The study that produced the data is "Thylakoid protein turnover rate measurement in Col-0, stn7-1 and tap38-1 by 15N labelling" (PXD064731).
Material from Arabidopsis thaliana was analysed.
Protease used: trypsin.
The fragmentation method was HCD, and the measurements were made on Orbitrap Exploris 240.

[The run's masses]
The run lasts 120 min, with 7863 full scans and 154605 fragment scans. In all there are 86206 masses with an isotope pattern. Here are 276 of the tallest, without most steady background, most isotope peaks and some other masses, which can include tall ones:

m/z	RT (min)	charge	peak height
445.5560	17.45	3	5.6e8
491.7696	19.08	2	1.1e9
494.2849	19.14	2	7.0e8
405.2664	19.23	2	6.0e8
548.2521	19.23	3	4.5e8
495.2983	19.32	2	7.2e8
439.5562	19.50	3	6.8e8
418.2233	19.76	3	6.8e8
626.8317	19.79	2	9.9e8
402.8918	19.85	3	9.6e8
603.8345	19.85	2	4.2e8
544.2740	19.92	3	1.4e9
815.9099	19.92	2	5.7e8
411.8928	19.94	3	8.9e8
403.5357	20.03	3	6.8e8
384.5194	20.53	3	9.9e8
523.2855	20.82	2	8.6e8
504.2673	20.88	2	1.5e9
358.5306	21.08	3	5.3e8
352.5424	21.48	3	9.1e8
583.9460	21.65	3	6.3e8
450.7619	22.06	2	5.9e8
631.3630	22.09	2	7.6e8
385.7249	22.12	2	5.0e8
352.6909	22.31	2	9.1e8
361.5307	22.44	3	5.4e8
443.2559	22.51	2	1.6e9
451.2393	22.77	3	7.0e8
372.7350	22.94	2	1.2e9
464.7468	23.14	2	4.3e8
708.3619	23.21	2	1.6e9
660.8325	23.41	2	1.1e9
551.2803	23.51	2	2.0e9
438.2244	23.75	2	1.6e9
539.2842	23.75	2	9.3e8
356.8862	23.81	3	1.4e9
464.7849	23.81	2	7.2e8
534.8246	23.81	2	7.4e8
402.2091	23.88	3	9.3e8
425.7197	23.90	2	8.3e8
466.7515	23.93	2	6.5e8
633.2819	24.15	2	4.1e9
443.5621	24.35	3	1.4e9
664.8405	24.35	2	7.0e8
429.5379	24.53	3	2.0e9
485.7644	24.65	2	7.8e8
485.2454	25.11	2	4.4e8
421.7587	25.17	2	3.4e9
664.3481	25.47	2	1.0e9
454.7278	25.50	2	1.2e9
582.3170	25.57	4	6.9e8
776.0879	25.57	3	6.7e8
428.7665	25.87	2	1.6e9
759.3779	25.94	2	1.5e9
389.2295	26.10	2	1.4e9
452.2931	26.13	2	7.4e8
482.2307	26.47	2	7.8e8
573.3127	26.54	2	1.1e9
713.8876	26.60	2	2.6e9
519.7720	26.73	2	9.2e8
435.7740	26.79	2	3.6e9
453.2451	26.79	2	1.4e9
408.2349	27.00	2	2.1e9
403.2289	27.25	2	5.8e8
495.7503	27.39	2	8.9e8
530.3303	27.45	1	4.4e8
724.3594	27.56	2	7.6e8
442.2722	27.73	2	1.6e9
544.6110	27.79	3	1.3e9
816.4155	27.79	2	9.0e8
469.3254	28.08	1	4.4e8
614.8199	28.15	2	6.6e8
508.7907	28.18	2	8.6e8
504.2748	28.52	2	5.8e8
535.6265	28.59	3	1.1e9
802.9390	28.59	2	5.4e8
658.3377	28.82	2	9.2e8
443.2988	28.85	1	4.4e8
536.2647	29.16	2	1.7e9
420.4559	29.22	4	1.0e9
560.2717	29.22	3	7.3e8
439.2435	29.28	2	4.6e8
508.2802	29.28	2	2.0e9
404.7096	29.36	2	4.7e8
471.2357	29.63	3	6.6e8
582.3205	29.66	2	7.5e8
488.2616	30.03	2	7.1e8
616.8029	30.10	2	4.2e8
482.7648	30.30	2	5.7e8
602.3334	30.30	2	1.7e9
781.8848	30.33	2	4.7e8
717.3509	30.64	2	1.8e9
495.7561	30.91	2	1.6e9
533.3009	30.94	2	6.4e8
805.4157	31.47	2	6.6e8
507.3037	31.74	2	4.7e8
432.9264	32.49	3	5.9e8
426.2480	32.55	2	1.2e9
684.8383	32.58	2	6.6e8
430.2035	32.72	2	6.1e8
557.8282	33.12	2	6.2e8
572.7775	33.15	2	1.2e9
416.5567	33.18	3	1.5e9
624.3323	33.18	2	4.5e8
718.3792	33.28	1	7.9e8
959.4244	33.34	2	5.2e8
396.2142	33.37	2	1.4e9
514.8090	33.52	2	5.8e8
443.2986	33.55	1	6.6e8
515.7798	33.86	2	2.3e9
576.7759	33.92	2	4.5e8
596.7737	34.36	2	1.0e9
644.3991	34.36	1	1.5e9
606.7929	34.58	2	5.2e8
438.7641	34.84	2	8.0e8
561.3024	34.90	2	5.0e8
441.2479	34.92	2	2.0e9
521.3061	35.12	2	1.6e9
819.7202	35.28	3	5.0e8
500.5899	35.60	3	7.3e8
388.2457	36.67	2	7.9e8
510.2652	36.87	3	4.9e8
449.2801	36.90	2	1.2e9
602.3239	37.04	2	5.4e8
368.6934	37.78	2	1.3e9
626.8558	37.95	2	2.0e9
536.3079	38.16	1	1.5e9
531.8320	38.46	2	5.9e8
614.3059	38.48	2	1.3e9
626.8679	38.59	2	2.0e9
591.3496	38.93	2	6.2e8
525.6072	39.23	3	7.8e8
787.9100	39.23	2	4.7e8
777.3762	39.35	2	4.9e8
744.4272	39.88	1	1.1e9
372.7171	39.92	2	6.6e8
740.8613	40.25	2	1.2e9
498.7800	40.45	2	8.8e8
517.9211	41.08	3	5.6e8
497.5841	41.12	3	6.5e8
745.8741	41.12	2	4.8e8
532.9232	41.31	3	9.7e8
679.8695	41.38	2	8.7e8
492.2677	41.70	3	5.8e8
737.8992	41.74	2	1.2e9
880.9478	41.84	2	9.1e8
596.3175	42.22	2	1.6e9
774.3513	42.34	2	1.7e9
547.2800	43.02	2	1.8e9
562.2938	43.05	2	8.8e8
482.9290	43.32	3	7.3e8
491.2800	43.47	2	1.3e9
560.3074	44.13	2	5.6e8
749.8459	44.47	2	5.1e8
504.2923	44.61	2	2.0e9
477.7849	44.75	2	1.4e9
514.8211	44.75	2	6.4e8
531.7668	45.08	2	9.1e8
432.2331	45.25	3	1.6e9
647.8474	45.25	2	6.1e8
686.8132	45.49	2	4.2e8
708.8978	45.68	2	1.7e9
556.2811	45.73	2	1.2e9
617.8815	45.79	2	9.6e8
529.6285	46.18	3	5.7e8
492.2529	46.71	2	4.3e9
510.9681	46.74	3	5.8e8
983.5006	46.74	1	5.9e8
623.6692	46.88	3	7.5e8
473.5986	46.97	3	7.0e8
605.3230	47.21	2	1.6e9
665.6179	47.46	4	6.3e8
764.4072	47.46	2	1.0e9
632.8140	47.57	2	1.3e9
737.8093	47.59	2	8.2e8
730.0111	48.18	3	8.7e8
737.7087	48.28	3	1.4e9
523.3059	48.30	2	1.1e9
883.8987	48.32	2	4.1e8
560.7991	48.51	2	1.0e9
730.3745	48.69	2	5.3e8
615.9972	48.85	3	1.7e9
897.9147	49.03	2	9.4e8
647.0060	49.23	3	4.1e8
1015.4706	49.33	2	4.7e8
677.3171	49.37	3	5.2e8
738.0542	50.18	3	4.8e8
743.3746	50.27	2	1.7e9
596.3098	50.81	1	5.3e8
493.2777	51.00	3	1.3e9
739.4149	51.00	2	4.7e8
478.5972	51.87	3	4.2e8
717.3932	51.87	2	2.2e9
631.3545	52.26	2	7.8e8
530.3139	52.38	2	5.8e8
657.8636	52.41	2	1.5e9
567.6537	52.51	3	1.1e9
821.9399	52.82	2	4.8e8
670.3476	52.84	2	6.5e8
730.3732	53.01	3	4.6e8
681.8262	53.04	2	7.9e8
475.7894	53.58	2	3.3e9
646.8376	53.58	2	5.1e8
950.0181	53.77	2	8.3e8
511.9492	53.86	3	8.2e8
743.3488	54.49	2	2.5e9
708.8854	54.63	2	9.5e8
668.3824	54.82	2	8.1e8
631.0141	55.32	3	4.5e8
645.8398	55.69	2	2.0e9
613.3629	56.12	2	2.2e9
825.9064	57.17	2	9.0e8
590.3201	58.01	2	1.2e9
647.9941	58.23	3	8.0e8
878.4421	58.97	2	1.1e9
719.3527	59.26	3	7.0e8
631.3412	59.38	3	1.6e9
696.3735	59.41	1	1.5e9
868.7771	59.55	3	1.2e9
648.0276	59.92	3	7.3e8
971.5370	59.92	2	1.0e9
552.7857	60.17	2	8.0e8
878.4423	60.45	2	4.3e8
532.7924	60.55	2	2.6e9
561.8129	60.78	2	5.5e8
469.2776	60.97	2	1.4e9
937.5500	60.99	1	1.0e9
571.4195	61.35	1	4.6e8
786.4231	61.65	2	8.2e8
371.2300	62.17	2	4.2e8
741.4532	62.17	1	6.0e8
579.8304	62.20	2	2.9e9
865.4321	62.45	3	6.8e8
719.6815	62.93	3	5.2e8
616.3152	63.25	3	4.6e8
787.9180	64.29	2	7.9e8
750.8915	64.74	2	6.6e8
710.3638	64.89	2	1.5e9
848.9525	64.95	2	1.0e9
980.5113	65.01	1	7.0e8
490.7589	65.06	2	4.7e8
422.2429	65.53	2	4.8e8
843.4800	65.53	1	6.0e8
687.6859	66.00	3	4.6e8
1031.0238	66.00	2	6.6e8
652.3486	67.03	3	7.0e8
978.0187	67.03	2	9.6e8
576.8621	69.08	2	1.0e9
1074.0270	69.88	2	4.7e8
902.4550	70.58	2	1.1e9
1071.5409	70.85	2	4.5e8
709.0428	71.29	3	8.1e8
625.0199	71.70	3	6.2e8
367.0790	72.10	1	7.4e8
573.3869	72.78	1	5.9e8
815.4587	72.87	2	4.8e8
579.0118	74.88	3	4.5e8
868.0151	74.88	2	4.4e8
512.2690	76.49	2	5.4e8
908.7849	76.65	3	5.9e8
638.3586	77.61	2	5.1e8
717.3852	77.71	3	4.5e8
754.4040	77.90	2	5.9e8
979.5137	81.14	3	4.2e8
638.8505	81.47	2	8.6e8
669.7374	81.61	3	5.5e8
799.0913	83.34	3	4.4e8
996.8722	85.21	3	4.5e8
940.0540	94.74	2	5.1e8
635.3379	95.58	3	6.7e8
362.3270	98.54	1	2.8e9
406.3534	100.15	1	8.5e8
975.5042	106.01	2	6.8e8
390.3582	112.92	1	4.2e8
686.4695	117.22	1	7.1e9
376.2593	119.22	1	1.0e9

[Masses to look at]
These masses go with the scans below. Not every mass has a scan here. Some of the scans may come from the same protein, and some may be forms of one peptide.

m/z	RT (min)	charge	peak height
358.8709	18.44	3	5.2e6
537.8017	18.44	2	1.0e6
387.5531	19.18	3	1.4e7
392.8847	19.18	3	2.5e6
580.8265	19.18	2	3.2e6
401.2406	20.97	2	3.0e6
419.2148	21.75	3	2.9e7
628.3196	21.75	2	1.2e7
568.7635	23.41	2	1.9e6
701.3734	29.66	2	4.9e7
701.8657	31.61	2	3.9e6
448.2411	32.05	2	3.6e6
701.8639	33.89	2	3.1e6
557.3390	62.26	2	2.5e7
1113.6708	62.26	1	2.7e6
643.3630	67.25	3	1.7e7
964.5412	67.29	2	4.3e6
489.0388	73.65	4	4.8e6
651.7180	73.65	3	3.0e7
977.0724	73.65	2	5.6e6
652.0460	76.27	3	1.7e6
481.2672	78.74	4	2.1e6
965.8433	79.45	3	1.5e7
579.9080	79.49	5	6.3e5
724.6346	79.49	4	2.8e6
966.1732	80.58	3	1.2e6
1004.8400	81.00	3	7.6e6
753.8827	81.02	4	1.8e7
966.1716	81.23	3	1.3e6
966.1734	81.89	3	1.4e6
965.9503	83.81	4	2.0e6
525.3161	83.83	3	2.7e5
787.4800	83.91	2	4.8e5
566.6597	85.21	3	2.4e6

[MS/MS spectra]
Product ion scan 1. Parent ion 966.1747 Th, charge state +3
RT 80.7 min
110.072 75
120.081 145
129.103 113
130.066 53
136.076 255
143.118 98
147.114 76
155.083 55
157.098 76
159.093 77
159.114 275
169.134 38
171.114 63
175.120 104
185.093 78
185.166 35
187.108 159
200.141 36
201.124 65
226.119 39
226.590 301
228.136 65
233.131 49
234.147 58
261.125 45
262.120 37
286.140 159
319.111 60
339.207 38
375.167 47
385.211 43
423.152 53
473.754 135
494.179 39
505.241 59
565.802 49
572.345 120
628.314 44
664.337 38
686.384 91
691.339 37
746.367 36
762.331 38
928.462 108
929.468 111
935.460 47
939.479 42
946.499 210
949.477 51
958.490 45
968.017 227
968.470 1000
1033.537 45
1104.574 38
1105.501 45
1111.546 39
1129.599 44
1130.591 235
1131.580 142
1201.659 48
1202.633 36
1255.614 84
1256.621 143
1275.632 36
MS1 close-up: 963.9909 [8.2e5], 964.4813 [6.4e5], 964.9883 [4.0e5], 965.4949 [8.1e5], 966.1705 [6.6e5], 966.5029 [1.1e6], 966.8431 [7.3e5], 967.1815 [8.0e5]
Hits:
1) GIDVQQVSLVINFDLPTQ(deam)PENYLHR, tentative, 60%
2) anything else, tentative, 40%
Source protein: Eukaryotic initiation factor 4A-1 (EIF4A1, P41376) (or a close relative), if the peptide is right
Explained peaks: 110.072: immonium H; 120.081: immonium F; 136.076: immonium Y; 143.118: a2; 171.114: b2; 175.120: y1; 286.140: b3; 385.211: b4; 628.314: y10 2+; 928.462: y7; 929.468: y15 2+; 1255.614: y10; 1256.621: y21 2+

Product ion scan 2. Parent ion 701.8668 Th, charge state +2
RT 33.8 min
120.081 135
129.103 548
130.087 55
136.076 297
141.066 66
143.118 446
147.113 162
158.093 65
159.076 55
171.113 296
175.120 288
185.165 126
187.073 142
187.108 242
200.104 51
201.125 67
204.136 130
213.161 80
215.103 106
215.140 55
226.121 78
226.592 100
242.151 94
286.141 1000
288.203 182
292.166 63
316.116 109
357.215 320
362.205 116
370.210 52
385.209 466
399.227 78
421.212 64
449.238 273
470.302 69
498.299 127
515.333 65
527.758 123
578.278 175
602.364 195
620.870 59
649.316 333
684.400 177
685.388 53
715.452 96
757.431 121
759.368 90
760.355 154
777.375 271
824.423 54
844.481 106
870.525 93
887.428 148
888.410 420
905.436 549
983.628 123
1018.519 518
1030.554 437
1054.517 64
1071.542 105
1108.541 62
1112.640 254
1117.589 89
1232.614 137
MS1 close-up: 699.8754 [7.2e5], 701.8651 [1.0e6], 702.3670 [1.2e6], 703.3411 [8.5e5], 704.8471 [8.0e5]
Hits:
1) GLDVIQQAQ(deam)SGTGK, firm, 99%
Source protein: Eukaryotic initiation factor 4A-1 (EIF4A1, P41376) (or a close relative)
Explained peaks: 129.103: y1-H2O; 130.087: y1-NH3; 141.066: internal GT-H2O; 143.118: a2; 147.113: y1; 159.076: internal GT; 171.113: b2; 185.165: internal VI-CO; 187.108: y2-NH3; 200.104: internal QA; 204.136: y2; 213.161: internal VI; 215.103: internal DV; 242.151: internal IQ; 286.141: b3; 357.215: a4; 362.205: y4; 370.210: internal IQQ; 385.209: b4; 449.238: y5; 470.302: a5; 498.299: b5; 578.278: y6; 649.316: y7; 759.368: y8-H2O; 760.355: y8-NH3; 777.375: y8; 887.428: y9-H2O; 888.410: y9-NH3; 905.436: y9; 1018.519: y10; 1117.589: y11; 1232.614: y12

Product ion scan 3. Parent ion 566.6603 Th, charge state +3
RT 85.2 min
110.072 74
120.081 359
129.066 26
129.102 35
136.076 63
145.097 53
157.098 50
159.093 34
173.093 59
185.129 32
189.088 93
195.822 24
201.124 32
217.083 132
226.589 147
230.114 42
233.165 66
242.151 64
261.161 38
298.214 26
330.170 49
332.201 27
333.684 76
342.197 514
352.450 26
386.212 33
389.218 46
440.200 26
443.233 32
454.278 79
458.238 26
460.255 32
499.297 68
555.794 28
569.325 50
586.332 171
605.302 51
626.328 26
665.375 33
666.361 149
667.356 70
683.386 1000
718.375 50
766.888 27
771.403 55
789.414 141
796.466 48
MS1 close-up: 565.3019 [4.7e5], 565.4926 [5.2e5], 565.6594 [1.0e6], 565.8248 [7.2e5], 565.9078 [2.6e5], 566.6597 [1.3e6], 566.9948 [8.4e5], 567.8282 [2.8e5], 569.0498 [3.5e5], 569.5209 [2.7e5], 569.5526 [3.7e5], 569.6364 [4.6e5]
Hits:
1) SELQFLALLPSLRPN, firm, 99%
Source protein: NAD(P)H-quinone oxidoreductase subunit N, chloroplastic (ndhN, Q9LVM2)
Explained peaks: 120.081: immonium F; 185.129: internal LA; 189.088: a2; 201.124: internal SL; 217.083: b2; 230.114: y2; 233.165: internal FL-CO; 242.151: internal LQ; 261.161: internal FL; 298.214: internal LAL; 330.170: b3; 333.684: y6-NH3 2+; 342.197: y6 2+; 386.212: y3; 389.218: internal LQF; 454.278: internal PSLR; 460.255: internal QFLA; 499.297: y4; 586.332: y5; 605.302: b5; 665.375: y6-H2O; 666.361: y6-NH3; 683.386: y6; 718.375: b6; 771.403: b7-H2O; 789.414: b7; 796.466: y7

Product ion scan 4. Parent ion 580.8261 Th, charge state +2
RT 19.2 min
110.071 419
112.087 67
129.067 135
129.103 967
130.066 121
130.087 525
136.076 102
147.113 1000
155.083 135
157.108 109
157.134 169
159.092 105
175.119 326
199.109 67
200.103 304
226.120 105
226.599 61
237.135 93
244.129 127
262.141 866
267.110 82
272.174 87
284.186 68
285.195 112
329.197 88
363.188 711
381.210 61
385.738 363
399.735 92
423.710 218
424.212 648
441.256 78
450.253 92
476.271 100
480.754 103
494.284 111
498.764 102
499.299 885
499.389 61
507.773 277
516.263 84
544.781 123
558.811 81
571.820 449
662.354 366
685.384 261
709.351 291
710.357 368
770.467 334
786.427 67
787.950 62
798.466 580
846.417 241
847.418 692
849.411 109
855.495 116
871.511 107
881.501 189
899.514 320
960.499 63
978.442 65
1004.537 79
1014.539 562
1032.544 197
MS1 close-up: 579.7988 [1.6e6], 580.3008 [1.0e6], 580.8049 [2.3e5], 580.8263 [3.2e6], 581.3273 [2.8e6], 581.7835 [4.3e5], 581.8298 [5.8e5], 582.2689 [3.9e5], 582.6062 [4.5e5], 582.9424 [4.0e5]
Hits:
1) RKVDWLTDK, firm, 99%
Source protein: Eukaryotic initiation factor 4A-1 (EIF4A1, P41376) (or a close relative)
Explained peaks: 112.087: immonium R-NH3; 129.103: y1-H2O; 130.087: y1-NH3; 147.113: y1; 159.092: immonium W; 244.129: y2-H2O; 262.141: y2; 363.188: y3; 399.735: b6 2+; 441.256: b7-H2O 2+; 450.253: b7 2+; 476.271: y4; 498.764: b8-H2O 2+; 499.299: b4; 507.773: b8 2+; 571.820: parent-H2O 2+; 662.354: y5; 685.384: b5; 770.467: a6; 798.466: b6; 871.511: a7; 881.501: b7-H2O; 899.514: b7; 1004.537: y8; 1014.539: b8

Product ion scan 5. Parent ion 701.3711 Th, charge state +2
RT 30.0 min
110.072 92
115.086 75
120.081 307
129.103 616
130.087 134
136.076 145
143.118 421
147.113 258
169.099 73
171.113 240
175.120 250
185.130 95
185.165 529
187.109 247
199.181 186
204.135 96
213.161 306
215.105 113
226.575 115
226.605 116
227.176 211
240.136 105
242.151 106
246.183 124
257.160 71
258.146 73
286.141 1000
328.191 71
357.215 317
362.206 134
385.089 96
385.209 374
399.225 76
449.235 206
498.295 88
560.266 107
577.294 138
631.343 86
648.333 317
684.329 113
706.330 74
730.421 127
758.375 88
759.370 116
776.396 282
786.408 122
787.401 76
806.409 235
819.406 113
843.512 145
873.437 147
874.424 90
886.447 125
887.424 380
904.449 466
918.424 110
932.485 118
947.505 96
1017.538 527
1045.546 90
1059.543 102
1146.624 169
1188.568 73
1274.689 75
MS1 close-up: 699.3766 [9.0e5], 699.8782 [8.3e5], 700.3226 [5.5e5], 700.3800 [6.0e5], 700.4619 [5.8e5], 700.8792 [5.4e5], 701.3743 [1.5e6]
Compared with scan 2, the neutral mass is about 0.99 Da lighter. Shared peaks include scan 2's b2, b3, b4, b5, y1, y2, y4 and y5. Shifted by that mass: scan 2's y6 to 577.294, y7 to 648.333, y8 to 776.396, y9 to 904.449, y10 to 1017.538.
Hits:
1) GLDVIQQAQSGTGK, firm, 99%
Source protein: Eukaryotic initiation factor 4A-1 (EIF4A1, P41376) (or a close relative)
Explained peaks: 129.103: y1-H2O; 130.087: y1-NH3; 143.118: a2; 147.113: y1; 171.113: b2; 185.165: internal VI-CO; 187.109: y2-NH3; 204.135: y2; 213.161: internal VI; 215.105: internal DV; 242.151: internal IQ; 258.146: a3; 286.141: b3; 357.215: a4; 362.206: y4; 385.209: b4; 449.235: y5; 498.295: b5; 560.266: y6-NH3; 577.294: y6; 648.333: y7; 758.375: y8-H2O; 759.370: y8-NH3; 776.396: y8; 886.447: y9-H2O; 887.424: y9-NH3; 904.449: y9; 1017.538: y10

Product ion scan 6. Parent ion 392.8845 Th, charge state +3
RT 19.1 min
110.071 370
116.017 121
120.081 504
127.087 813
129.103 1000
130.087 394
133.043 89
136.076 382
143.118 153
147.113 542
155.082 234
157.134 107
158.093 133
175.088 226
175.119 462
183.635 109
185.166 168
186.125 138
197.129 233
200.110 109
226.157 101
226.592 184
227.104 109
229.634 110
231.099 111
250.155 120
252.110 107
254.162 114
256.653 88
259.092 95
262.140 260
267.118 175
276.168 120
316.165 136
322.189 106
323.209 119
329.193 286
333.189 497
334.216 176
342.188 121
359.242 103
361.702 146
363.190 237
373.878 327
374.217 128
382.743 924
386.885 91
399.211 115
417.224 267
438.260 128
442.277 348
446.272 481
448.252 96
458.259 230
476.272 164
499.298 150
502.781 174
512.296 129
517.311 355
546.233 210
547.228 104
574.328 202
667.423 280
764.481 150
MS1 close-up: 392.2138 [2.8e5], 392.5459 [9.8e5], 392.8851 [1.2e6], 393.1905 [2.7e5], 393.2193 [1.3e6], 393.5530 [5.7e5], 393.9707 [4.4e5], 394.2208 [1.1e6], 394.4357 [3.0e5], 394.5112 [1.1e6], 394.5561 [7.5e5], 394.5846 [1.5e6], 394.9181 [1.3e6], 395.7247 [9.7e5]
Compared with scan 4, the neutral mass is about 15.99 Da heavier. Recurring here: scan 4's b4, y1, y2, y3 and y4. Moved by the same mass, divided by the ion's charge: scan 4's b7 2+ to 458.259.
Hits:
1) RKVDW(ox)LTDK, good, 85%
2) anything else, speculative, 15%
Source protein: Eukaryotic initiation factor 4A-1 (EIF4A1, P41376) (or a close relative)
Explained peaks: 129.103: y1-H2O; 130.087: y1-NH3; 147.113: y1; 183.635: b3-H2O 2+; 229.634: y4-H2O 2+; 250.155: b4 2+; 262.140: y2; 342.188: b5-H2O 2+; 363.190: y3; 386.885: parent-H2O 3+; 399.211: b6-NH3 2+; 458.259: b7 2+; 476.272: y4; 499.298: b4
Likely also present: KEQC(cam)LALGTR/3 at m/z 392.54, with 175.119: y1; 276.168: y2; 333.189: y3; 446.272: y4; 517.311: y5; 546.233: b4

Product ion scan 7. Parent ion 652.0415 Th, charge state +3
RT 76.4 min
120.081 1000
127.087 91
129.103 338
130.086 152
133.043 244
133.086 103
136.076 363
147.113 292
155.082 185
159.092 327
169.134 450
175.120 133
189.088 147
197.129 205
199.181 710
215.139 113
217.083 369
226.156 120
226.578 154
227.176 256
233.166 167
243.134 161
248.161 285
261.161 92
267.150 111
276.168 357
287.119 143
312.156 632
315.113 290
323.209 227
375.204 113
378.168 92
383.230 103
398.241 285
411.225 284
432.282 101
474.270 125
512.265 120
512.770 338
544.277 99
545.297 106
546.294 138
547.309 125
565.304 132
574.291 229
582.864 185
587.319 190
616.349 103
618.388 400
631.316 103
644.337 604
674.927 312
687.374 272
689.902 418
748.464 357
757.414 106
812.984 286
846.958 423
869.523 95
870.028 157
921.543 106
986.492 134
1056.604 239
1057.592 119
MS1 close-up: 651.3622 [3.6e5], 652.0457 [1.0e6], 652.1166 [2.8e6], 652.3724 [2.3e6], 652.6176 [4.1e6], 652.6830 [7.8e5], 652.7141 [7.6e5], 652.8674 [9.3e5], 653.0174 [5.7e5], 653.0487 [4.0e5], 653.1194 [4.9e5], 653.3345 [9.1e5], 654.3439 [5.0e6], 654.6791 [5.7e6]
Hits:
1) SELQ(deam)FLALLPSLRPNVR, good, 90%
Source protein: NAD(P)H-quinone oxidoreductase subunit N, chloroplastic (ndhN, Q9LVM2)
Explained peaks: 120.081: immonium F; 175.120: y1; 189.088: a2; 217.083: b2; 312.156: b3-H2O; 582.864: y10 2+; 618.388: y11 2+; 674.927: y12 2+; 748.464: y13 2+; 812.984: y14 2+; 869.523: y15 2+; 870.028: y15 2+ isotope; 921.543: y8-NH3

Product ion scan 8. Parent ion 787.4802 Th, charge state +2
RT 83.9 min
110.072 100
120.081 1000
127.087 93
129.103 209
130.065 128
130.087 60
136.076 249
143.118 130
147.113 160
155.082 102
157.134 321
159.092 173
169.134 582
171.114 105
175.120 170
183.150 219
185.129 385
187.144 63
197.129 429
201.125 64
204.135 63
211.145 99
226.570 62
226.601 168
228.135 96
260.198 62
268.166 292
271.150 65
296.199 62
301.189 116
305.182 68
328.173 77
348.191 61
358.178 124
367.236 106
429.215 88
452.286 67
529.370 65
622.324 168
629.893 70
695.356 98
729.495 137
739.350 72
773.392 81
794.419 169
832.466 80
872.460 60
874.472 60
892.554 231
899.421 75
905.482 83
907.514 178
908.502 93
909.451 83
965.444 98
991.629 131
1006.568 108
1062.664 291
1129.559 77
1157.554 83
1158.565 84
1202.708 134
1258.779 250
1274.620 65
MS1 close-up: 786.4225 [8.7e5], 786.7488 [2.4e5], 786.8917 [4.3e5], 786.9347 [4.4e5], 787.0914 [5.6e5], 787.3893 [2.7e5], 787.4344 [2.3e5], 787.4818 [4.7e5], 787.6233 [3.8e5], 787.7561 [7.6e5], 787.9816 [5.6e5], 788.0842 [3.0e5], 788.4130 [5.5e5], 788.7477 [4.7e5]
Hits:
1) ALMPVAVYSIGVLLK, firm, 99%
Source protein: Probable sugar phosphate/phosphate translocator At2g25520 (At2g25520, Q9SKJ7) (or a close relative)
Explained peaks: 129.103: y1-H2O; 130.087: y1-NH3; 136.076: immonium Y; 147.113: y1; 157.134: a2; 185.129: b2; 260.198: y2; 268.166: internal PVA; 328.173: internal MPV; 367.236: internal PVAV; 529.370: y5; 629.893: y12 2+; 729.495: y7; 892.554: y8; 991.629: y9; 1062.664: y10; 1258.779: y12

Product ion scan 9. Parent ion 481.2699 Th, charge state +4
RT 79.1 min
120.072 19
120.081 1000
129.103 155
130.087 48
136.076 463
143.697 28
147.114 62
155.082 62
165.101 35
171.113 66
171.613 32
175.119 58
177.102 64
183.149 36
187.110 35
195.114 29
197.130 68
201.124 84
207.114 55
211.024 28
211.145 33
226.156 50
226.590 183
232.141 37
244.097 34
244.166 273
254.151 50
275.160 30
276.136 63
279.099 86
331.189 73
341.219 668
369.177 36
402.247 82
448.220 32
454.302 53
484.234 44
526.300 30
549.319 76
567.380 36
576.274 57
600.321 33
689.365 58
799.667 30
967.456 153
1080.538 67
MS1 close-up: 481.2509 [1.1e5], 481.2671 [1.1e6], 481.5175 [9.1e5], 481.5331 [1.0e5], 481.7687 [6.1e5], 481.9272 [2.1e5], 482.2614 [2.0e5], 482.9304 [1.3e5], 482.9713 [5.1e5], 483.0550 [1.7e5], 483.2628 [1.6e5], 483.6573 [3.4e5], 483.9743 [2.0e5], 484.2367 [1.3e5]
Hits:
1) GFKDQIYDIFQLLPPK, firm, 99%
Source protein: Eukaryotic initiation factor 4A-1 (EIF4A1, P41376) (or a close relative)
Explained peaks: 120.081: immonium F; 129.103: y1-H2O; 130.087: y1-NH3; 136.076: immonium Y; 147.114: y1; 171.113: y3 2+; 171.613: y3 2+ isotope; 177.102: a2; 183.149: internal LP-CO; 195.114: internal PP; 211.145: internal LP; 226.156: y2-H2O; 244.166: y2; 276.136: internal FQ; 279.099: internal YD; 341.219: y3; 448.220: b4; 454.302: y4; 484.234: b8 2+; 567.380: y5; 576.274: b5; 689.365: b6; 967.456: b8; 1080.538: b9

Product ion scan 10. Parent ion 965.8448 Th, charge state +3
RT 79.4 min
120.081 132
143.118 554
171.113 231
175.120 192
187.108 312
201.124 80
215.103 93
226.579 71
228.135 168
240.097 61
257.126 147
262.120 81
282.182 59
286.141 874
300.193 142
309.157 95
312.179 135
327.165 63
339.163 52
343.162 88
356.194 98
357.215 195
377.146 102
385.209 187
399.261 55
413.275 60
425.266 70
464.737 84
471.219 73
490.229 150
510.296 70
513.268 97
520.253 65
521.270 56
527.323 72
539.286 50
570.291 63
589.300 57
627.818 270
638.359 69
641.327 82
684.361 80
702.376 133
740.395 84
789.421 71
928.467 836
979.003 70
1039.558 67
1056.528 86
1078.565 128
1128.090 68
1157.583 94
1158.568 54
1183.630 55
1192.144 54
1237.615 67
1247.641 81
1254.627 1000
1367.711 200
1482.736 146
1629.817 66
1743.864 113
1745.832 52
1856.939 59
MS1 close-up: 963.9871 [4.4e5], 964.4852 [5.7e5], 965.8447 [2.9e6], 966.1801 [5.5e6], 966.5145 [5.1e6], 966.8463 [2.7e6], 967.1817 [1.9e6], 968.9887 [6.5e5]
Hits:
1) GIDVQQVSLVINFDLPTQPENYLHR, firm, 99%
Source protein: Eukaryotic initiation factor 4A-1 (EIF4A1, P41376) (or a close relative)
Explained peaks: 120.081: immonium F; 143.118: a2; 171.113: b2; 175.120: y1; 187.108: internal VS; 201.124: internal SL; 215.103: internal DV; 228.135: internal VQ; 257.126: internal QQ; 262.120: internal NF; 282.182: internal VSL-H2O; 286.141: b3; 300.193: internal VSL; 312.179: y2; 343.162: internal DVQ; 356.194: internal VQQ; 357.215: a4; 377.146: internal NFD; 385.209: b4; 399.261: internal VSLV; 413.275: internal SLVI; 425.266: y3; 464.737: y7 2+; 471.219: internal DVQQ; 490.229: internal INFD; 513.268: b5; 520.253: y8-NH3 2+; 570.291: y9-H2O 2+; 627.818: y10 2+; 641.327: b6; 684.361: y11 2+; 702.376: y5; 740.395: b7; 928.467: y7; 1056.528: y8; 1078.565: y18 2+; 1128.090: y19 2+; 1157.583: y9; 1183.630: y20-NH3 2+; 1237.615: y10-NH3; 1247.641: y21-NH3 2+; 1254.627: y10; 1367.711: y11; 1482.736: y12; 1629.817: y13; 1743.864: y14; 1856.939: y15

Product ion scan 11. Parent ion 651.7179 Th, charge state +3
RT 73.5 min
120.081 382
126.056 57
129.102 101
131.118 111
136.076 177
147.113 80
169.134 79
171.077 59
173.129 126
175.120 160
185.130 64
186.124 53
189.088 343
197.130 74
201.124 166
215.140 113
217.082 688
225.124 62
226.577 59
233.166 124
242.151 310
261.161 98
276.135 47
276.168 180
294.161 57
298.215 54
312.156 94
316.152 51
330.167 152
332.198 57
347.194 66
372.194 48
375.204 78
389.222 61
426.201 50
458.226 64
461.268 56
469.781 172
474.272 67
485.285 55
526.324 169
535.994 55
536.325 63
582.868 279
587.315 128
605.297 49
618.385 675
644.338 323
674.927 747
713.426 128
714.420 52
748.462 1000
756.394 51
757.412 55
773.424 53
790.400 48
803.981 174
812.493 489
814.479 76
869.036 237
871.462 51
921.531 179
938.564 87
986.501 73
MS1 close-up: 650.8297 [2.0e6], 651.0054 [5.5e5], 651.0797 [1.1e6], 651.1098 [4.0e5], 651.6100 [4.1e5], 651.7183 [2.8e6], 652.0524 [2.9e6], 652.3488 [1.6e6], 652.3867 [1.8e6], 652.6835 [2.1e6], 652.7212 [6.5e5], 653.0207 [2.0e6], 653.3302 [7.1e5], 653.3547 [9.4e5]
Relative to scan 7, this peptide measures about 0.97 Da lighter. The peaks in common include scan 7's b2, y1, y10 2+, y11 2+, y12 2+ and y13 2+. Shifted by that mass, divided by the ion's charge: scan 7's y14 2+ to 812.493, y15 2+ to 869.036.
Hits:
1) SELQFLALLPSLRPNVR, firm, 99%
Source protein: NAD(P)H-quinone oxidoreductase subunit N, chloroplastic (ndhN, Q9LVM2)
Explained peaks: 120.081: immonium F; 173.129: internal SL-CO; 175.120: y1; 185.130: internal LA; 189.088: a2; 201.124: internal SL; 217.082: b2; 233.166: internal FL-CO; 242.151: internal LQ; 261.161: internal FL; 276.135: internal QF; 298.215: internal LAL; 312.156: b3-H2O; 330.167: b3; 332.198: internal FLA; 389.222: internal LQF; 458.226: b4; 461.268: y8-NH3 2+; 469.781: y8 2+; 485.285: y4; 526.324: y9 2+; 582.868: y10 2+; 605.297: b5; 618.385: y11 2+; 674.927: y12 2+; 748.462: y13 2+; 803.981: y14-NH3 2+; 812.493: y14 2+; 869.036: y15 2+; 921.531: y8-NH3; 938.564: y8

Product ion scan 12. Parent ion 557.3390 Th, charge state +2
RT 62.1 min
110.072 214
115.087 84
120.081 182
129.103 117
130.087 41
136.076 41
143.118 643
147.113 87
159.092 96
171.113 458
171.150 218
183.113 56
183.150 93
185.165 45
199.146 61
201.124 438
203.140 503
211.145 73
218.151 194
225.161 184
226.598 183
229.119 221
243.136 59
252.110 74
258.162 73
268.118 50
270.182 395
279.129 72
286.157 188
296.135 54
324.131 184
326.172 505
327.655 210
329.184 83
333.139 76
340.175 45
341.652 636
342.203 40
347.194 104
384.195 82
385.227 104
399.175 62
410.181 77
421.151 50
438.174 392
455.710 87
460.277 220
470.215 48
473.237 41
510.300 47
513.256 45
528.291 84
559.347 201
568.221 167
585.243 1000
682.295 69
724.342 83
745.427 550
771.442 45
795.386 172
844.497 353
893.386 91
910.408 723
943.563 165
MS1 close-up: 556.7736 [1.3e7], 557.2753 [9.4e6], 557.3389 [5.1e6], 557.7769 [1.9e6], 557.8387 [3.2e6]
Hits:
1) GLVVWVLEAK, firm, 99%
Source protein: NAD(P)H-quinone oxidoreductase subunit N, chloroplastic (ndhN, Q9LVM2)
Explained peaks: 129.103: y1-H2O; 130.087: y1-NH3; 143.118: a2; 147.113: y1; 159.092: immonium W; 171.113: b2; 201.124: y2-NH3; 218.151: y2; 270.182: b3; 329.184: y3-H2O; 342.203: internal VLE; 347.194: y3; 385.227: internal VVW; 460.277: y4; 559.347: y5; 745.427: y6; 844.497: y7; 943.563: y8

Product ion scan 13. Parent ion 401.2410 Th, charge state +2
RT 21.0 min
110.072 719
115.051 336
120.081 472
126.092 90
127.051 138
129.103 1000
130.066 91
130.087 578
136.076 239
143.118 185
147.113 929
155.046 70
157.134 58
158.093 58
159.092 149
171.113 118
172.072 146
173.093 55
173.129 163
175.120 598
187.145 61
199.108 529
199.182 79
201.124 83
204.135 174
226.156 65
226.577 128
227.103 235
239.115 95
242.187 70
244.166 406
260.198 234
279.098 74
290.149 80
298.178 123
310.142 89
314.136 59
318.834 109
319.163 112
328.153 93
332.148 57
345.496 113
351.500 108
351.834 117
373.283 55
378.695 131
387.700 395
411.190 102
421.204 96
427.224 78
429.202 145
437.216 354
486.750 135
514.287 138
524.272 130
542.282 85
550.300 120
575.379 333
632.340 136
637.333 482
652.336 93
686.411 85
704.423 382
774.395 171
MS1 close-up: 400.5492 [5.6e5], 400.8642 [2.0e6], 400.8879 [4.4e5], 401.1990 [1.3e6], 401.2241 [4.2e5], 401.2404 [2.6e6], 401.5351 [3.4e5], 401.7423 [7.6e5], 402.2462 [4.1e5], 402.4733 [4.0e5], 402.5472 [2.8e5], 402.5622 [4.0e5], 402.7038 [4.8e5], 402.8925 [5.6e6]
Hits:
1) PETTLLK, firm, 99%
Source protein: NAD(P)H-quinone oxidoreductase subunit N, chloroplastic (ndhN, Q9LVM2)
Explained peaks: 129.103: y1-H2O; 130.087: y1-NH3; 147.113: y1; 199.108: a2; 227.103: b2; 242.187: y2-H2O; 260.198: y2; 310.142: b3-H2O; 314.136: internal ETT-H2O; 328.153: b3; 332.148: internal ETT; 373.283: y3; 411.190: b4-H2O; 429.202: b4; 514.287: a5; 524.272: b5-H2O; 542.282: b5; 575.379: y5; 686.411: y6-H2O; 704.423: y6

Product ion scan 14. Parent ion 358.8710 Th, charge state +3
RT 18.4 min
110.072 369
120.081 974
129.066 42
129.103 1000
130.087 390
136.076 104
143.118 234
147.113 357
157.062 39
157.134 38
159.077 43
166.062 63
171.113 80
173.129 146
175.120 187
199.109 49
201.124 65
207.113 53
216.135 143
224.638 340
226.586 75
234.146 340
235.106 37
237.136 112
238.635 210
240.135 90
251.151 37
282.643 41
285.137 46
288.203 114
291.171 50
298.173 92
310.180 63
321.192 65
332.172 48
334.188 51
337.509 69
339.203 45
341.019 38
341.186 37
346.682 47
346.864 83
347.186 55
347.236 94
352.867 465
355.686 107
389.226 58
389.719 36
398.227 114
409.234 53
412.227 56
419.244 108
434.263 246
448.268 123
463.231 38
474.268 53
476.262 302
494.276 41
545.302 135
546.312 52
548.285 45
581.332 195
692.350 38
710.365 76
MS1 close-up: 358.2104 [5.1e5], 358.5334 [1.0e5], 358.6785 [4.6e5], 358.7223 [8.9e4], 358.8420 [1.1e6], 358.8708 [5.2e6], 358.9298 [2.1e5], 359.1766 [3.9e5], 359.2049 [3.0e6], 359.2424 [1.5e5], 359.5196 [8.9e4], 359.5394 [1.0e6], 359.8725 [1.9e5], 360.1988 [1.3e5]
Hits:
1) EKVHFSLSK, firm, 99%
Source protein: ATP synthase subunit epsilon, mitochondrial (At1g51650, Q96253)
Explained peaks: 110.072: immonium H; 120.081: immonium F; 129.103: y1-H2O; 130.087: y1-NH3; 147.113: y1; 173.129: internal SL-CO; 201.124: internal SL; 216.135: y2-H2O; 234.146: y2; 237.136: internal VH; 238.635: b4-H2O 2+; 240.135: b2-H2O; 285.137: internal HF; 291.171: y5 2+; 339.203: b3-H2O; 352.867: parent-H2O 3+; 355.686: b6-H2O 2+; 409.234: y7 2+; 412.227: b7-H2O 2+; 434.263: y4; 476.262: b4-H2O; 494.276: b4; 581.332: y5; 710.365: b6-H2O

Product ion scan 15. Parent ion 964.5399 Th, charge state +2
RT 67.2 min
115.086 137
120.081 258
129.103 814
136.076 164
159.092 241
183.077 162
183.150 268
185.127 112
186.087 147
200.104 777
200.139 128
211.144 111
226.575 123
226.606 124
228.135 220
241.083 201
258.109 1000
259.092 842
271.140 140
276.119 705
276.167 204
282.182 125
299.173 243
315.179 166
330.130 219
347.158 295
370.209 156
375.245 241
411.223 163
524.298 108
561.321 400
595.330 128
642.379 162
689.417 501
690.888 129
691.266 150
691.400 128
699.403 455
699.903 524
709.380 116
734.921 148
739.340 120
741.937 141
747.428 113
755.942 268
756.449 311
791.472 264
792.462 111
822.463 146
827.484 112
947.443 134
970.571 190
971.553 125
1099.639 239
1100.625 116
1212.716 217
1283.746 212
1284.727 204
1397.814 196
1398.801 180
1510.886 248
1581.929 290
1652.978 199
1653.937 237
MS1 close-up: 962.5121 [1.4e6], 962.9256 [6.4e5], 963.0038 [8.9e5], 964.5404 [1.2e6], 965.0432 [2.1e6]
Hits:
1) KFVWKPLAEIANLAAQE, firm, 99%
Source protein: NAD(P)H-quinone oxidoreductase subunit N, chloroplastic (ndhN, Q9LVM2)
Explained peaks: 120.081: immonium F; 159.092: immonium W; 183.150: internal PL-CO; 185.127: internal LA; 186.087: internal AN; 200.104: internal AQ; 200.139: internal NL-CO; 211.144: internal PL; 228.135: internal NL; 258.109: y2-H2O; 259.092: y2-NH3; 271.140: internal AAQ; 276.119: y2; 276.167: b2; 282.182: internal PLA; 299.173: internal IAN; 330.130: y3-NH3; 347.158: y3; 370.209: internal ANLA; 375.245: b3; 411.223: internal PLAE; 561.321: b4; 642.379: b11 2+; 689.417: b5; 690.888: b12-NH3 2+; 699.403: b12 2+; 699.903: b12 2+ isotope; 747.428: b13-NH3 2+; 755.942: b13 2+; 756.449: b13 2+ isotope; 791.472: b14 2+; 970.571: b8; 1099.639: b9; 1212.716: b10; 1283.746: b11; 1397.814: b12; 1510.886: b13; 1581.929: b14; 1652.978: b15

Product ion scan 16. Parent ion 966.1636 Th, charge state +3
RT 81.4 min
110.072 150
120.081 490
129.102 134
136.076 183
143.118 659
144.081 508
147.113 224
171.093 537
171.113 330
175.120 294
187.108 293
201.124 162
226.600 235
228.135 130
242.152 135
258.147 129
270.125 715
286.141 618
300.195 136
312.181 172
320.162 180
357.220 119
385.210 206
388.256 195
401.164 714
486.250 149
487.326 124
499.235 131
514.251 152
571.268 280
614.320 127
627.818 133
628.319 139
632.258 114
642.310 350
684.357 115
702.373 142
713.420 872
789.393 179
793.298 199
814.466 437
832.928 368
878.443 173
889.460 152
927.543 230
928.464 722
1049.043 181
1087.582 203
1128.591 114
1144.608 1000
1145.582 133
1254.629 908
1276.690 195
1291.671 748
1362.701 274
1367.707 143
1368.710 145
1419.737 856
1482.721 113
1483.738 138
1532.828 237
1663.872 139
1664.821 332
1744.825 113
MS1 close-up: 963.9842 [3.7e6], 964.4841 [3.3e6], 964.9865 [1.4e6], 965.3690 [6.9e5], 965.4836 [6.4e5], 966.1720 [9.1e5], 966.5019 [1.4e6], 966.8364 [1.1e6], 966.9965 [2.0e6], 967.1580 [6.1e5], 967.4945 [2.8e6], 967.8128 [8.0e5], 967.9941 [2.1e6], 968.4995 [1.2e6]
Against scan 10, this peptide measures about 0.96 Da heavier. Recurring here: that scan's y2, y5, y7, y10, y10 2+, y11, y11 2+ and y12.
Hits:
1) GIDVQ(deam)QVSLVINFDLPTQPENYLHR, fair, 75%
2) GIDVQQVSLVIN(deam)FDLPTQPENYLHR, speculative, 15%
3) GIDVQQ(deam)VSLVINFDLPTQPENYLHR, speculative, 10%
Too few site-determining ions to place the modification firmly.
Source protein: Eukaryotic initiation factor 4A-1 (EIF4A1, P41376) (or a close relative)
Explained peaks (best match): 110.072: immonium H; 120.081: immonium F; 136.076: immonium Y; 143.118: a2; 171.113: b2; 175.120: y1; 258.147: a3; 286.141: b3; 300.195: internal VSL; 312.181: y2; 385.210: b4; 514.251: b5; 614.320: a6; 627.818: y10 2+; 628.319: y10 2+ isotope; 642.310: b6; 684.357: y11 2+; 702.373: y5; 928.464: y7; 1254.629: y10; 1367.707: y11; 1368.710: y11 isotope; 1482.721: y12

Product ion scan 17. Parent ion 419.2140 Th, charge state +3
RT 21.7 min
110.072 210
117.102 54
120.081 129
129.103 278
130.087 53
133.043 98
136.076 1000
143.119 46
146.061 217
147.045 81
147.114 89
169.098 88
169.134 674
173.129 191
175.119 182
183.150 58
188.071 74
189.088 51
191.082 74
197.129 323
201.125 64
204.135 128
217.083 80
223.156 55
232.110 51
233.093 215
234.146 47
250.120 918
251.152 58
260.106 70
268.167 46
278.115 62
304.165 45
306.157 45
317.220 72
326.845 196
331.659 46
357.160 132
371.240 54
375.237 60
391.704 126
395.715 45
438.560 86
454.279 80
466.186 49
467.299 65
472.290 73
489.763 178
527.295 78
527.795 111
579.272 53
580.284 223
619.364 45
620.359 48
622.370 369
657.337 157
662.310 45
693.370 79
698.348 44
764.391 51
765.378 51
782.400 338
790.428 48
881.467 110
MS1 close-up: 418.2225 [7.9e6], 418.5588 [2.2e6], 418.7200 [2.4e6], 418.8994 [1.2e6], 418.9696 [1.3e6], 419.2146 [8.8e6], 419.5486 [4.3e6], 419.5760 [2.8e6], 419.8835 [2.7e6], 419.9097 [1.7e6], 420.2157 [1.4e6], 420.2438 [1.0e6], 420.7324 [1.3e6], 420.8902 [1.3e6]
Hits:
1) NYPVC(cam)PAHLGK, firm, 99%
Source protein: NAD(P)H-quinone oxidoreductase subunit N, chloroplastic (ndhN, Q9LVM2)
Explained peaks: 110.072: immonium H; 129.103: y1-H2O; 130.087: y1-NH3; 133.043: immonium C(cam); 136.076: immonium Y; 147.114: y1; 169.098: internal PA; 169.134: internal PV-CO; 197.129: internal PV; 204.135: y2; 223.156: internal HL-CO; 250.120: a2; 251.152: internal HL; 260.106: b2-H2O; 278.115: b2; 306.157: internal PAH; 317.220: y3; 326.845: y9 3+; 357.160: b3-H2O; 391.704: y7 2+; 454.279: y4; 466.186: internal C(cam)PAH; 489.763: y9 2+; 622.370: y6; 662.310: internal PVC(cam)PAH; 765.378: y7-NH3; 782.400: y7; 881.467: y8

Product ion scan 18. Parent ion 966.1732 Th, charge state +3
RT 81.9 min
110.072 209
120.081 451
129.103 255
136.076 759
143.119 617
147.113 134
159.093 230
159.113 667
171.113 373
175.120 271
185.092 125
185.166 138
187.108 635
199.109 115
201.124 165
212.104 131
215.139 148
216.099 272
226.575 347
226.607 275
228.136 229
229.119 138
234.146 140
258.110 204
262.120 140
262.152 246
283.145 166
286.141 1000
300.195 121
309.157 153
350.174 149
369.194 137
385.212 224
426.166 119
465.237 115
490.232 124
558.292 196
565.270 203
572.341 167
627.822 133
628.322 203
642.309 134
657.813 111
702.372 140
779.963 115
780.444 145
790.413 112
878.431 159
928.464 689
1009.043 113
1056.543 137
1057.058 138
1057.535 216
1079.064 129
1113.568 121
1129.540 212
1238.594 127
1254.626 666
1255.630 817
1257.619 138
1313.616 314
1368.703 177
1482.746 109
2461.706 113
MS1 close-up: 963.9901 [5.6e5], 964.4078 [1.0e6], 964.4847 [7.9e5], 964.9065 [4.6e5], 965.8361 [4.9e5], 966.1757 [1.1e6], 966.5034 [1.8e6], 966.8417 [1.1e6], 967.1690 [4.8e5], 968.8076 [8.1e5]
Hits:
1) GIDVQQ(deam)VSLVINFDLPTQPENYLHR, speculative, 35%
2) GIDVQ(deam)QVSLVINFDLPTQPENYLHR, speculative, 25%
3) GIDVQQVSLVIN(deam)FDLPTQPENYLHR, speculative, 20%
4) anything else, speculative, 20%
Too few site-determining ions to place the modification firmly.
Source protein: Eukaryotic initiation factor 4A-1 (EIF4A1, P41376) (or a close relative), if the peptide is right
Explained peaks (best match): 110.072: immonium H; 120.081: immonium F; 136.076: immonium Y; 143.119: a2; 171.113: b2; 175.120: y1; 286.141: b3; 300.195: internal VSL; 385.212: b4; 490.232: internal INFD; 627.822: y10 2+; 628.322: y10 2+ isotope; 642.309: b6; 702.372: y5; 928.464: y7; 1254.626: y10; 1255.630: y10 isotope; 1482.746: y12

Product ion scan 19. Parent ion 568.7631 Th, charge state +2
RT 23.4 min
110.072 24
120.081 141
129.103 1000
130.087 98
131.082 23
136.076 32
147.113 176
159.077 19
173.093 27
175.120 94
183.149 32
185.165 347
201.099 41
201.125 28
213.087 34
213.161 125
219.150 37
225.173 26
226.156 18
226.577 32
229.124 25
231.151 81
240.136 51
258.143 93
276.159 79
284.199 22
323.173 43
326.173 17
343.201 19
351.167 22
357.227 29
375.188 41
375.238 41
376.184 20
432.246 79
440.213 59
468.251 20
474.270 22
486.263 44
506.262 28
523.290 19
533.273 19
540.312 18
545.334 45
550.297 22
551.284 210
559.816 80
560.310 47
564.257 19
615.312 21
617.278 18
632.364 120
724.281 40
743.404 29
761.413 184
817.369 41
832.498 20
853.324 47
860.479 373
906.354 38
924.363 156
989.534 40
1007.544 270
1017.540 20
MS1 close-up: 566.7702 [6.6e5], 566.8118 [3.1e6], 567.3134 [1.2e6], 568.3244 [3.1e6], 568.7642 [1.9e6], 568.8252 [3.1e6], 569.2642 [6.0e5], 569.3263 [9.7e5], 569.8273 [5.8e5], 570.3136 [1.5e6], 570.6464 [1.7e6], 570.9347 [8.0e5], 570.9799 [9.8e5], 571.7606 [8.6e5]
Hits:
1) VIAEC(cam)GNW(diox)R, fair, 70%
2) anything else, speculative, 30%
Source protein: NAD(P)H-quinone oxidoreductase subunit N, chloroplastic (ndhN, Q9LVM2), if the peptide is right
Explained peaks: 175.120: y1; 185.165: a2; 213.161: b2; 284.199: b3; 564.257: y4; 724.281: y5; 853.324: y6; 906.354: y7-H2O; 924.363: y7

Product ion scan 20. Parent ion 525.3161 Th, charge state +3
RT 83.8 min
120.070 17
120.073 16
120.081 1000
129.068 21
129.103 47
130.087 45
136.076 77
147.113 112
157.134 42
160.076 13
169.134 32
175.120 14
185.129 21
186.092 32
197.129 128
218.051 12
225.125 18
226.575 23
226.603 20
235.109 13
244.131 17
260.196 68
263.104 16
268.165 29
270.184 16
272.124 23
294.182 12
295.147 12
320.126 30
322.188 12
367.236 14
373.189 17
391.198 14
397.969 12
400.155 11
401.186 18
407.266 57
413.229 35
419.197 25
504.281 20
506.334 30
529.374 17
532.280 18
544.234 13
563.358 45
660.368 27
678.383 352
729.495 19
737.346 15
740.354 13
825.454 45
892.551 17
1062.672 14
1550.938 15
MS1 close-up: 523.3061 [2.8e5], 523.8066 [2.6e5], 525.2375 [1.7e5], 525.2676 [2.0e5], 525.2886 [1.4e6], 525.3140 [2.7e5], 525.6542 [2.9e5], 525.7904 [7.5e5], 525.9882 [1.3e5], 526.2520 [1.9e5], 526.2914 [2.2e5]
Same neutral mass as scan 8, in a different charge state and at about the same time. Shared peaks include scan 8's b2, y1, y2, y5, y7, y8 and y10.
Hits:
1) ALMPVAVYSIGVLLK, firm, 99%
Source protein: Probable sugar phosphate/phosphate translocator At2g25520 (At2g25520, Q9SKJ7) (or a close relative)
Explained peaks: 129.103: y1-H2O; 130.087: y1-NH3; 136.076: immonium Y; 147.113: y1; 157.134: a2; 185.129: b2; 260.196: y2; 413.229: b4; 529.374: y5; 729.495: y7; 892.551: y8; 1062.672: y10

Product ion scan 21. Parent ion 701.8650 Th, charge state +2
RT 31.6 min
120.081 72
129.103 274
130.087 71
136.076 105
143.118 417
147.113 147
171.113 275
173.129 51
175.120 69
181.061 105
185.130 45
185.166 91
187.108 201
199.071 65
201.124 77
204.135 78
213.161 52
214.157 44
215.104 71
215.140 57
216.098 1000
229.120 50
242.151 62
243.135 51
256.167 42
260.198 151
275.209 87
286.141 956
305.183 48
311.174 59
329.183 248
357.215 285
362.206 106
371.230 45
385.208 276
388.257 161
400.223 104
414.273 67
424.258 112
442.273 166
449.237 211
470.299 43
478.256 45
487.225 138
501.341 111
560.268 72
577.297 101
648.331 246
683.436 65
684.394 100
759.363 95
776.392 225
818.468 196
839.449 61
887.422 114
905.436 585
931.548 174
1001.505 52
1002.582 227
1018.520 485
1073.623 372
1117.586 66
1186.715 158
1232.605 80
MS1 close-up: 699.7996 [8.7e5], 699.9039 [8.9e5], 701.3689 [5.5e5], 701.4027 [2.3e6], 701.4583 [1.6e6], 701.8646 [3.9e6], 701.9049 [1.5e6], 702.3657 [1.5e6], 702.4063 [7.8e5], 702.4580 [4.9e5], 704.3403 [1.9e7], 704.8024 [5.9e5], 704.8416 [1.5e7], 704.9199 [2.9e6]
Same precursor as scan 2, but 2 min earlier. A modification may sit on another residue here, which would move the fragments between the two sites. Shared peaks include scan 2's y1, y2, y4, y5, y9, y10, y11 and y12.
Hits:
1) GLDVIQ(deam)QAQSGTGK, firm, 99%
Source protein: Eukaryotic initiation factor 4A-1 (EIF4A1, P41376) (or a close relative)
Explained peaks: 129.103: y1-H2O; 130.087: y1-NH3; 143.118: a2; 147.113: y1; 171.113: b2; 185.166: internal VI-CO; 187.108: y2-NH3; 201.124: internal LD-CO; 204.135: y2; 213.161: internal VI; 215.104: internal DV; 215.140: internal IQ(deam)-CO; 216.098: internal QS; 229.120: internal LD; 243.135: internal IQ(deam); 286.141: b3; 305.183: y3; 357.215: a4; 362.206: y4; 385.208: b4; 449.237: y5; 560.268: y6-NH3; 577.297: y6; 648.331: y7; 759.363: y8-NH3; 776.392: y8; 887.422: y9-H2O; 905.436: y9; 1018.520: y10; 1117.586: y11; 1232.605: y12

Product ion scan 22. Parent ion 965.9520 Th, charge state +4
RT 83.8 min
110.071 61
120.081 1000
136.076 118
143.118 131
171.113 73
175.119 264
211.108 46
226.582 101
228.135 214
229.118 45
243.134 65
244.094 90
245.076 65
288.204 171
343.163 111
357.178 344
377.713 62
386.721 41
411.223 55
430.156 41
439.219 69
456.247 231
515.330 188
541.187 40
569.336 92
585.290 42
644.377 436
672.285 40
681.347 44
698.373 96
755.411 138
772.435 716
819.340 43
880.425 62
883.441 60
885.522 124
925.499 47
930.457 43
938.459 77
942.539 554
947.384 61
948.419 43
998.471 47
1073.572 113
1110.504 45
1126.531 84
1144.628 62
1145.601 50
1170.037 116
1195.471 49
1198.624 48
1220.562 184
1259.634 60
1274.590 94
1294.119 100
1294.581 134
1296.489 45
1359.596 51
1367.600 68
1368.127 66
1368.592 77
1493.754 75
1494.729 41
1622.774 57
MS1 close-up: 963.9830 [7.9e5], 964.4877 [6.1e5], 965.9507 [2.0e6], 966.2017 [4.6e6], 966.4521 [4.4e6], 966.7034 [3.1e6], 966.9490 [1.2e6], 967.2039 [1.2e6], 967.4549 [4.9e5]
Hits:
1) LNEVLEGQDEFFTSYDDVHESFDAMGLQENLLR, firm, 99%
Source protein: Eukaryotic initiation factor 4A-1 (EIF4A1, P41376)
Explained peaks: 110.071: immonium H; 120.081: immonium F; 136.076: immonium Y; 143.118: internal GL-CO; 171.113: internal GL; 175.119: y1; 211.108: b2-NH3; 228.135: b2; 229.118: internal EV; 243.134: internal LE; 244.094: internal NE; 245.076: internal DE; 288.204: y2; 343.163: internal NEV; 357.178: b3; 377.713: y6-H2O 2+; 386.721: y6 2+; 430.156: internal EGQD; 439.219: b4-NH3; 456.247: b4; 515.330: y4; 569.336: b5; 644.377: y5; 681.347: b6-NH3; 698.373: b6; 755.411: y6-NH3; 772.435: y6; 880.425: y15 2+; 883.441: b8; 885.522: y7; 925.499: y8-NH3; 942.539: y8; 998.471: b9; 1073.572: y9; 1110.504: b10-NH3; 1126.531: y19 2+; 1144.628: y10; 1170.037: y20 2+; 1220.562: y21 2+; 1259.634: y11; 1274.590: b11; 1493.754: y13; 1622.774: y14

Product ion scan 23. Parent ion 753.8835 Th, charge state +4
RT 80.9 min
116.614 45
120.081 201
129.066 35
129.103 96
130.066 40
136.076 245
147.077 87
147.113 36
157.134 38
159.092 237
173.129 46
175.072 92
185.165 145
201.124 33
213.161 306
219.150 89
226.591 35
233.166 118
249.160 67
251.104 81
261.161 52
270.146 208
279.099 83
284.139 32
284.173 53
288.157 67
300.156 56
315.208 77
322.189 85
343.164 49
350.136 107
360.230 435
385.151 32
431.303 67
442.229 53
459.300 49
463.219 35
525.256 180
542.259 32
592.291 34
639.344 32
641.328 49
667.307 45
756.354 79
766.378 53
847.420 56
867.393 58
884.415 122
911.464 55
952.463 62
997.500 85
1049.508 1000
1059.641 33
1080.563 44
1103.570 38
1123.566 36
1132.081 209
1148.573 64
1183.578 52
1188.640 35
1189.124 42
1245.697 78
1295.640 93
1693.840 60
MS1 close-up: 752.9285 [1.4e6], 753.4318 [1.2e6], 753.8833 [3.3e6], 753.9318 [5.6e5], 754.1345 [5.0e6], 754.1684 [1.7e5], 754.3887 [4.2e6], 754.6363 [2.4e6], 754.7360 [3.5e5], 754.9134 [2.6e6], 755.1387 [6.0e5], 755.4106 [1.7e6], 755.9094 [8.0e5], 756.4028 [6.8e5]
Hits:
1) SSIADYIGGDLVKPDIGQWLQDVEEHK, firm, 99%
Source protein: NAD(P)H-quinone oxidoreductase subunit N, chloroplastic (ndhN, Q9LVM2)
Explained peaks: 129.103: y1-H2O; 136.076: immonium Y; 147.077: a2; 147.113: y1; 159.092: immonium W; 175.072: b2; 270.146: b3-H2O; 284.173: y2; 288.157: b3; 300.156: internal IAD; 343.164: internal QDV; 350.136: internal ADY; 463.219: internal IADY; 542.259: y4; 592.291: y9 2+; 641.328: y5; 756.354: y6; 847.420: y14 2+; 867.393: y7-NH3; 884.415: y7; 911.464: y15 2+; 997.500: y8; 1103.570: y19 2+; 1123.566: y20-NH3 2+; 1132.081: y20 2+; 1183.578: y9; 1693.840: y14

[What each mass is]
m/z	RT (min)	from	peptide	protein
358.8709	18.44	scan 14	EKVHFSLSK	At1g51650
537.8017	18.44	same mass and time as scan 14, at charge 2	EKVHFSLSK	At1g51650
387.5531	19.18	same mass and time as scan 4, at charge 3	RKVDWLTDK	EIF4A1 (or a close relative)
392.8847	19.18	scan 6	RKVDW(ox)LTDK	EIF4A1 (or a close relative)
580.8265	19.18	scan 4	RKVDWLTDK	EIF4A1 (or a close relative)
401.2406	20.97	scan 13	PETTLLK	ndhN
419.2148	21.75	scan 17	NYPVC(cam)PAHLGK	ndhN
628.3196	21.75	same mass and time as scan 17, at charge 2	NYPVC(cam)PAHLGK	ndhN
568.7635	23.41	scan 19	VIAEC(cam)GNW(diox)R (uncertain)	ndhN, if the peptide is right
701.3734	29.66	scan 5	GLDVIQQAQSGTGK	EIF4A1 (or a close relative)
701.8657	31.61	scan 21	GLDVIQ(deam)QAQSGTGK	EIF4A1 (or a close relative)
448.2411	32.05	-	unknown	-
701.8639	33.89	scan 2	GLDVIQQAQ(deam)SGTGK	EIF4A1 (or a close relative)
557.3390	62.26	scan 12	GLVVWVLEAK	ndhN
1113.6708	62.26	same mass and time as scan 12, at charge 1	GLVVWVLEAK	ndhN
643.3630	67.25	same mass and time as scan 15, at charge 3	KFVWKPLAEIANLAAQE	ndhN
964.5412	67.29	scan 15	KFVWKPLAEIANLAAQE	ndhN
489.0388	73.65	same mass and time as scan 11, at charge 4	SELQFLALLPSLRPNVR	ndhN
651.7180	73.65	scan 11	SELQFLALLPSLRPNVR	ndhN
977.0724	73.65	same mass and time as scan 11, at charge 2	SELQFLALLPSLRPNVR	ndhN
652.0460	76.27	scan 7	SELQ(deam)FLALLPSLRPNVR	ndhN
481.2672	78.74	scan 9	GFKDQIYDIFQLLPPK	EIF4A1 (or a close relative)
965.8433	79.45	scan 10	GIDVQQVSLVINFDLPTQPENYLHR	EIF4A1 (or a close relative)
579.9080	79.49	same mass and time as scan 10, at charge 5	GIDVQQVSLVINFDLPTQPENYLHR	EIF4A1 (or a close relative)
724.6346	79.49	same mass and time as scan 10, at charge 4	GIDVQQVSLVINFDLPTQPENYLHR	EIF4A1 (or a close relative)
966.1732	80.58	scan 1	GIDVQQVSLVINFDLPTQ(deam)PENYLHR (uncertain)	EIF4A1 (or a close relative), if the peptide is right
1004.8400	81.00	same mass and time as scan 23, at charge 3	SSIADYIGGDLVKPDIGQWLQDVEEHK	ndhN
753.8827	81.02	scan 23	SSIADYIGGDLVKPDIGQWLQDVEEHK	ndhN
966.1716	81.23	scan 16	GIDVQ(deam)QVSLVINFDLPTQPENYLHR (site uncertain)	EIF4A1 (or a close relative)
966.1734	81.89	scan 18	GIDVQQ(deam)VSLVINFDLPTQPENYLHR (only a guess)	EIF4A1 (or a close relative), if the peptide is right
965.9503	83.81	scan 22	LNEVLEGQDEFFTSYDDVHESFDAMGLQENLLR	EIF4A1
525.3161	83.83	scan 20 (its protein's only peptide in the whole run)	ALMPVAVYSIGVLLK	At2g25520 (or a close relative) (rests on one peptide)
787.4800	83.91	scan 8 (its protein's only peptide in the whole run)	ALMPVAVYSIGVLLK	At2g25520 (or a close relative) (rests on one peptide)
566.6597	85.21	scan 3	SELQFLALLPSLRPN	ndhN

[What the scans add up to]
- Scans 2, 4, 5, 6, 9, 10, 16, 21 and 22: 5 peptides of Eukaryotic initiation factor 4A-1 (EIF4A1, P41376). These scans cover residues 20-52, 76-89, 197-212, 289-297 and 341-365 of its 412 residues. 4 of the peptides could also come from a close relative. Scans 1 and 18 may belong here too.
- Scans 3, 7, 11, 12, 13, 15, 17 and 23: 7 peptides of NAD(P)H-quinone oxidoreductase subunit N, chloroplastic (ndhN, Q9LVM2). These scans cover residues 47-73, 111-128, 153-162, 167-183 and 193-209 of its 209 residues. Scan 19 may belong here too.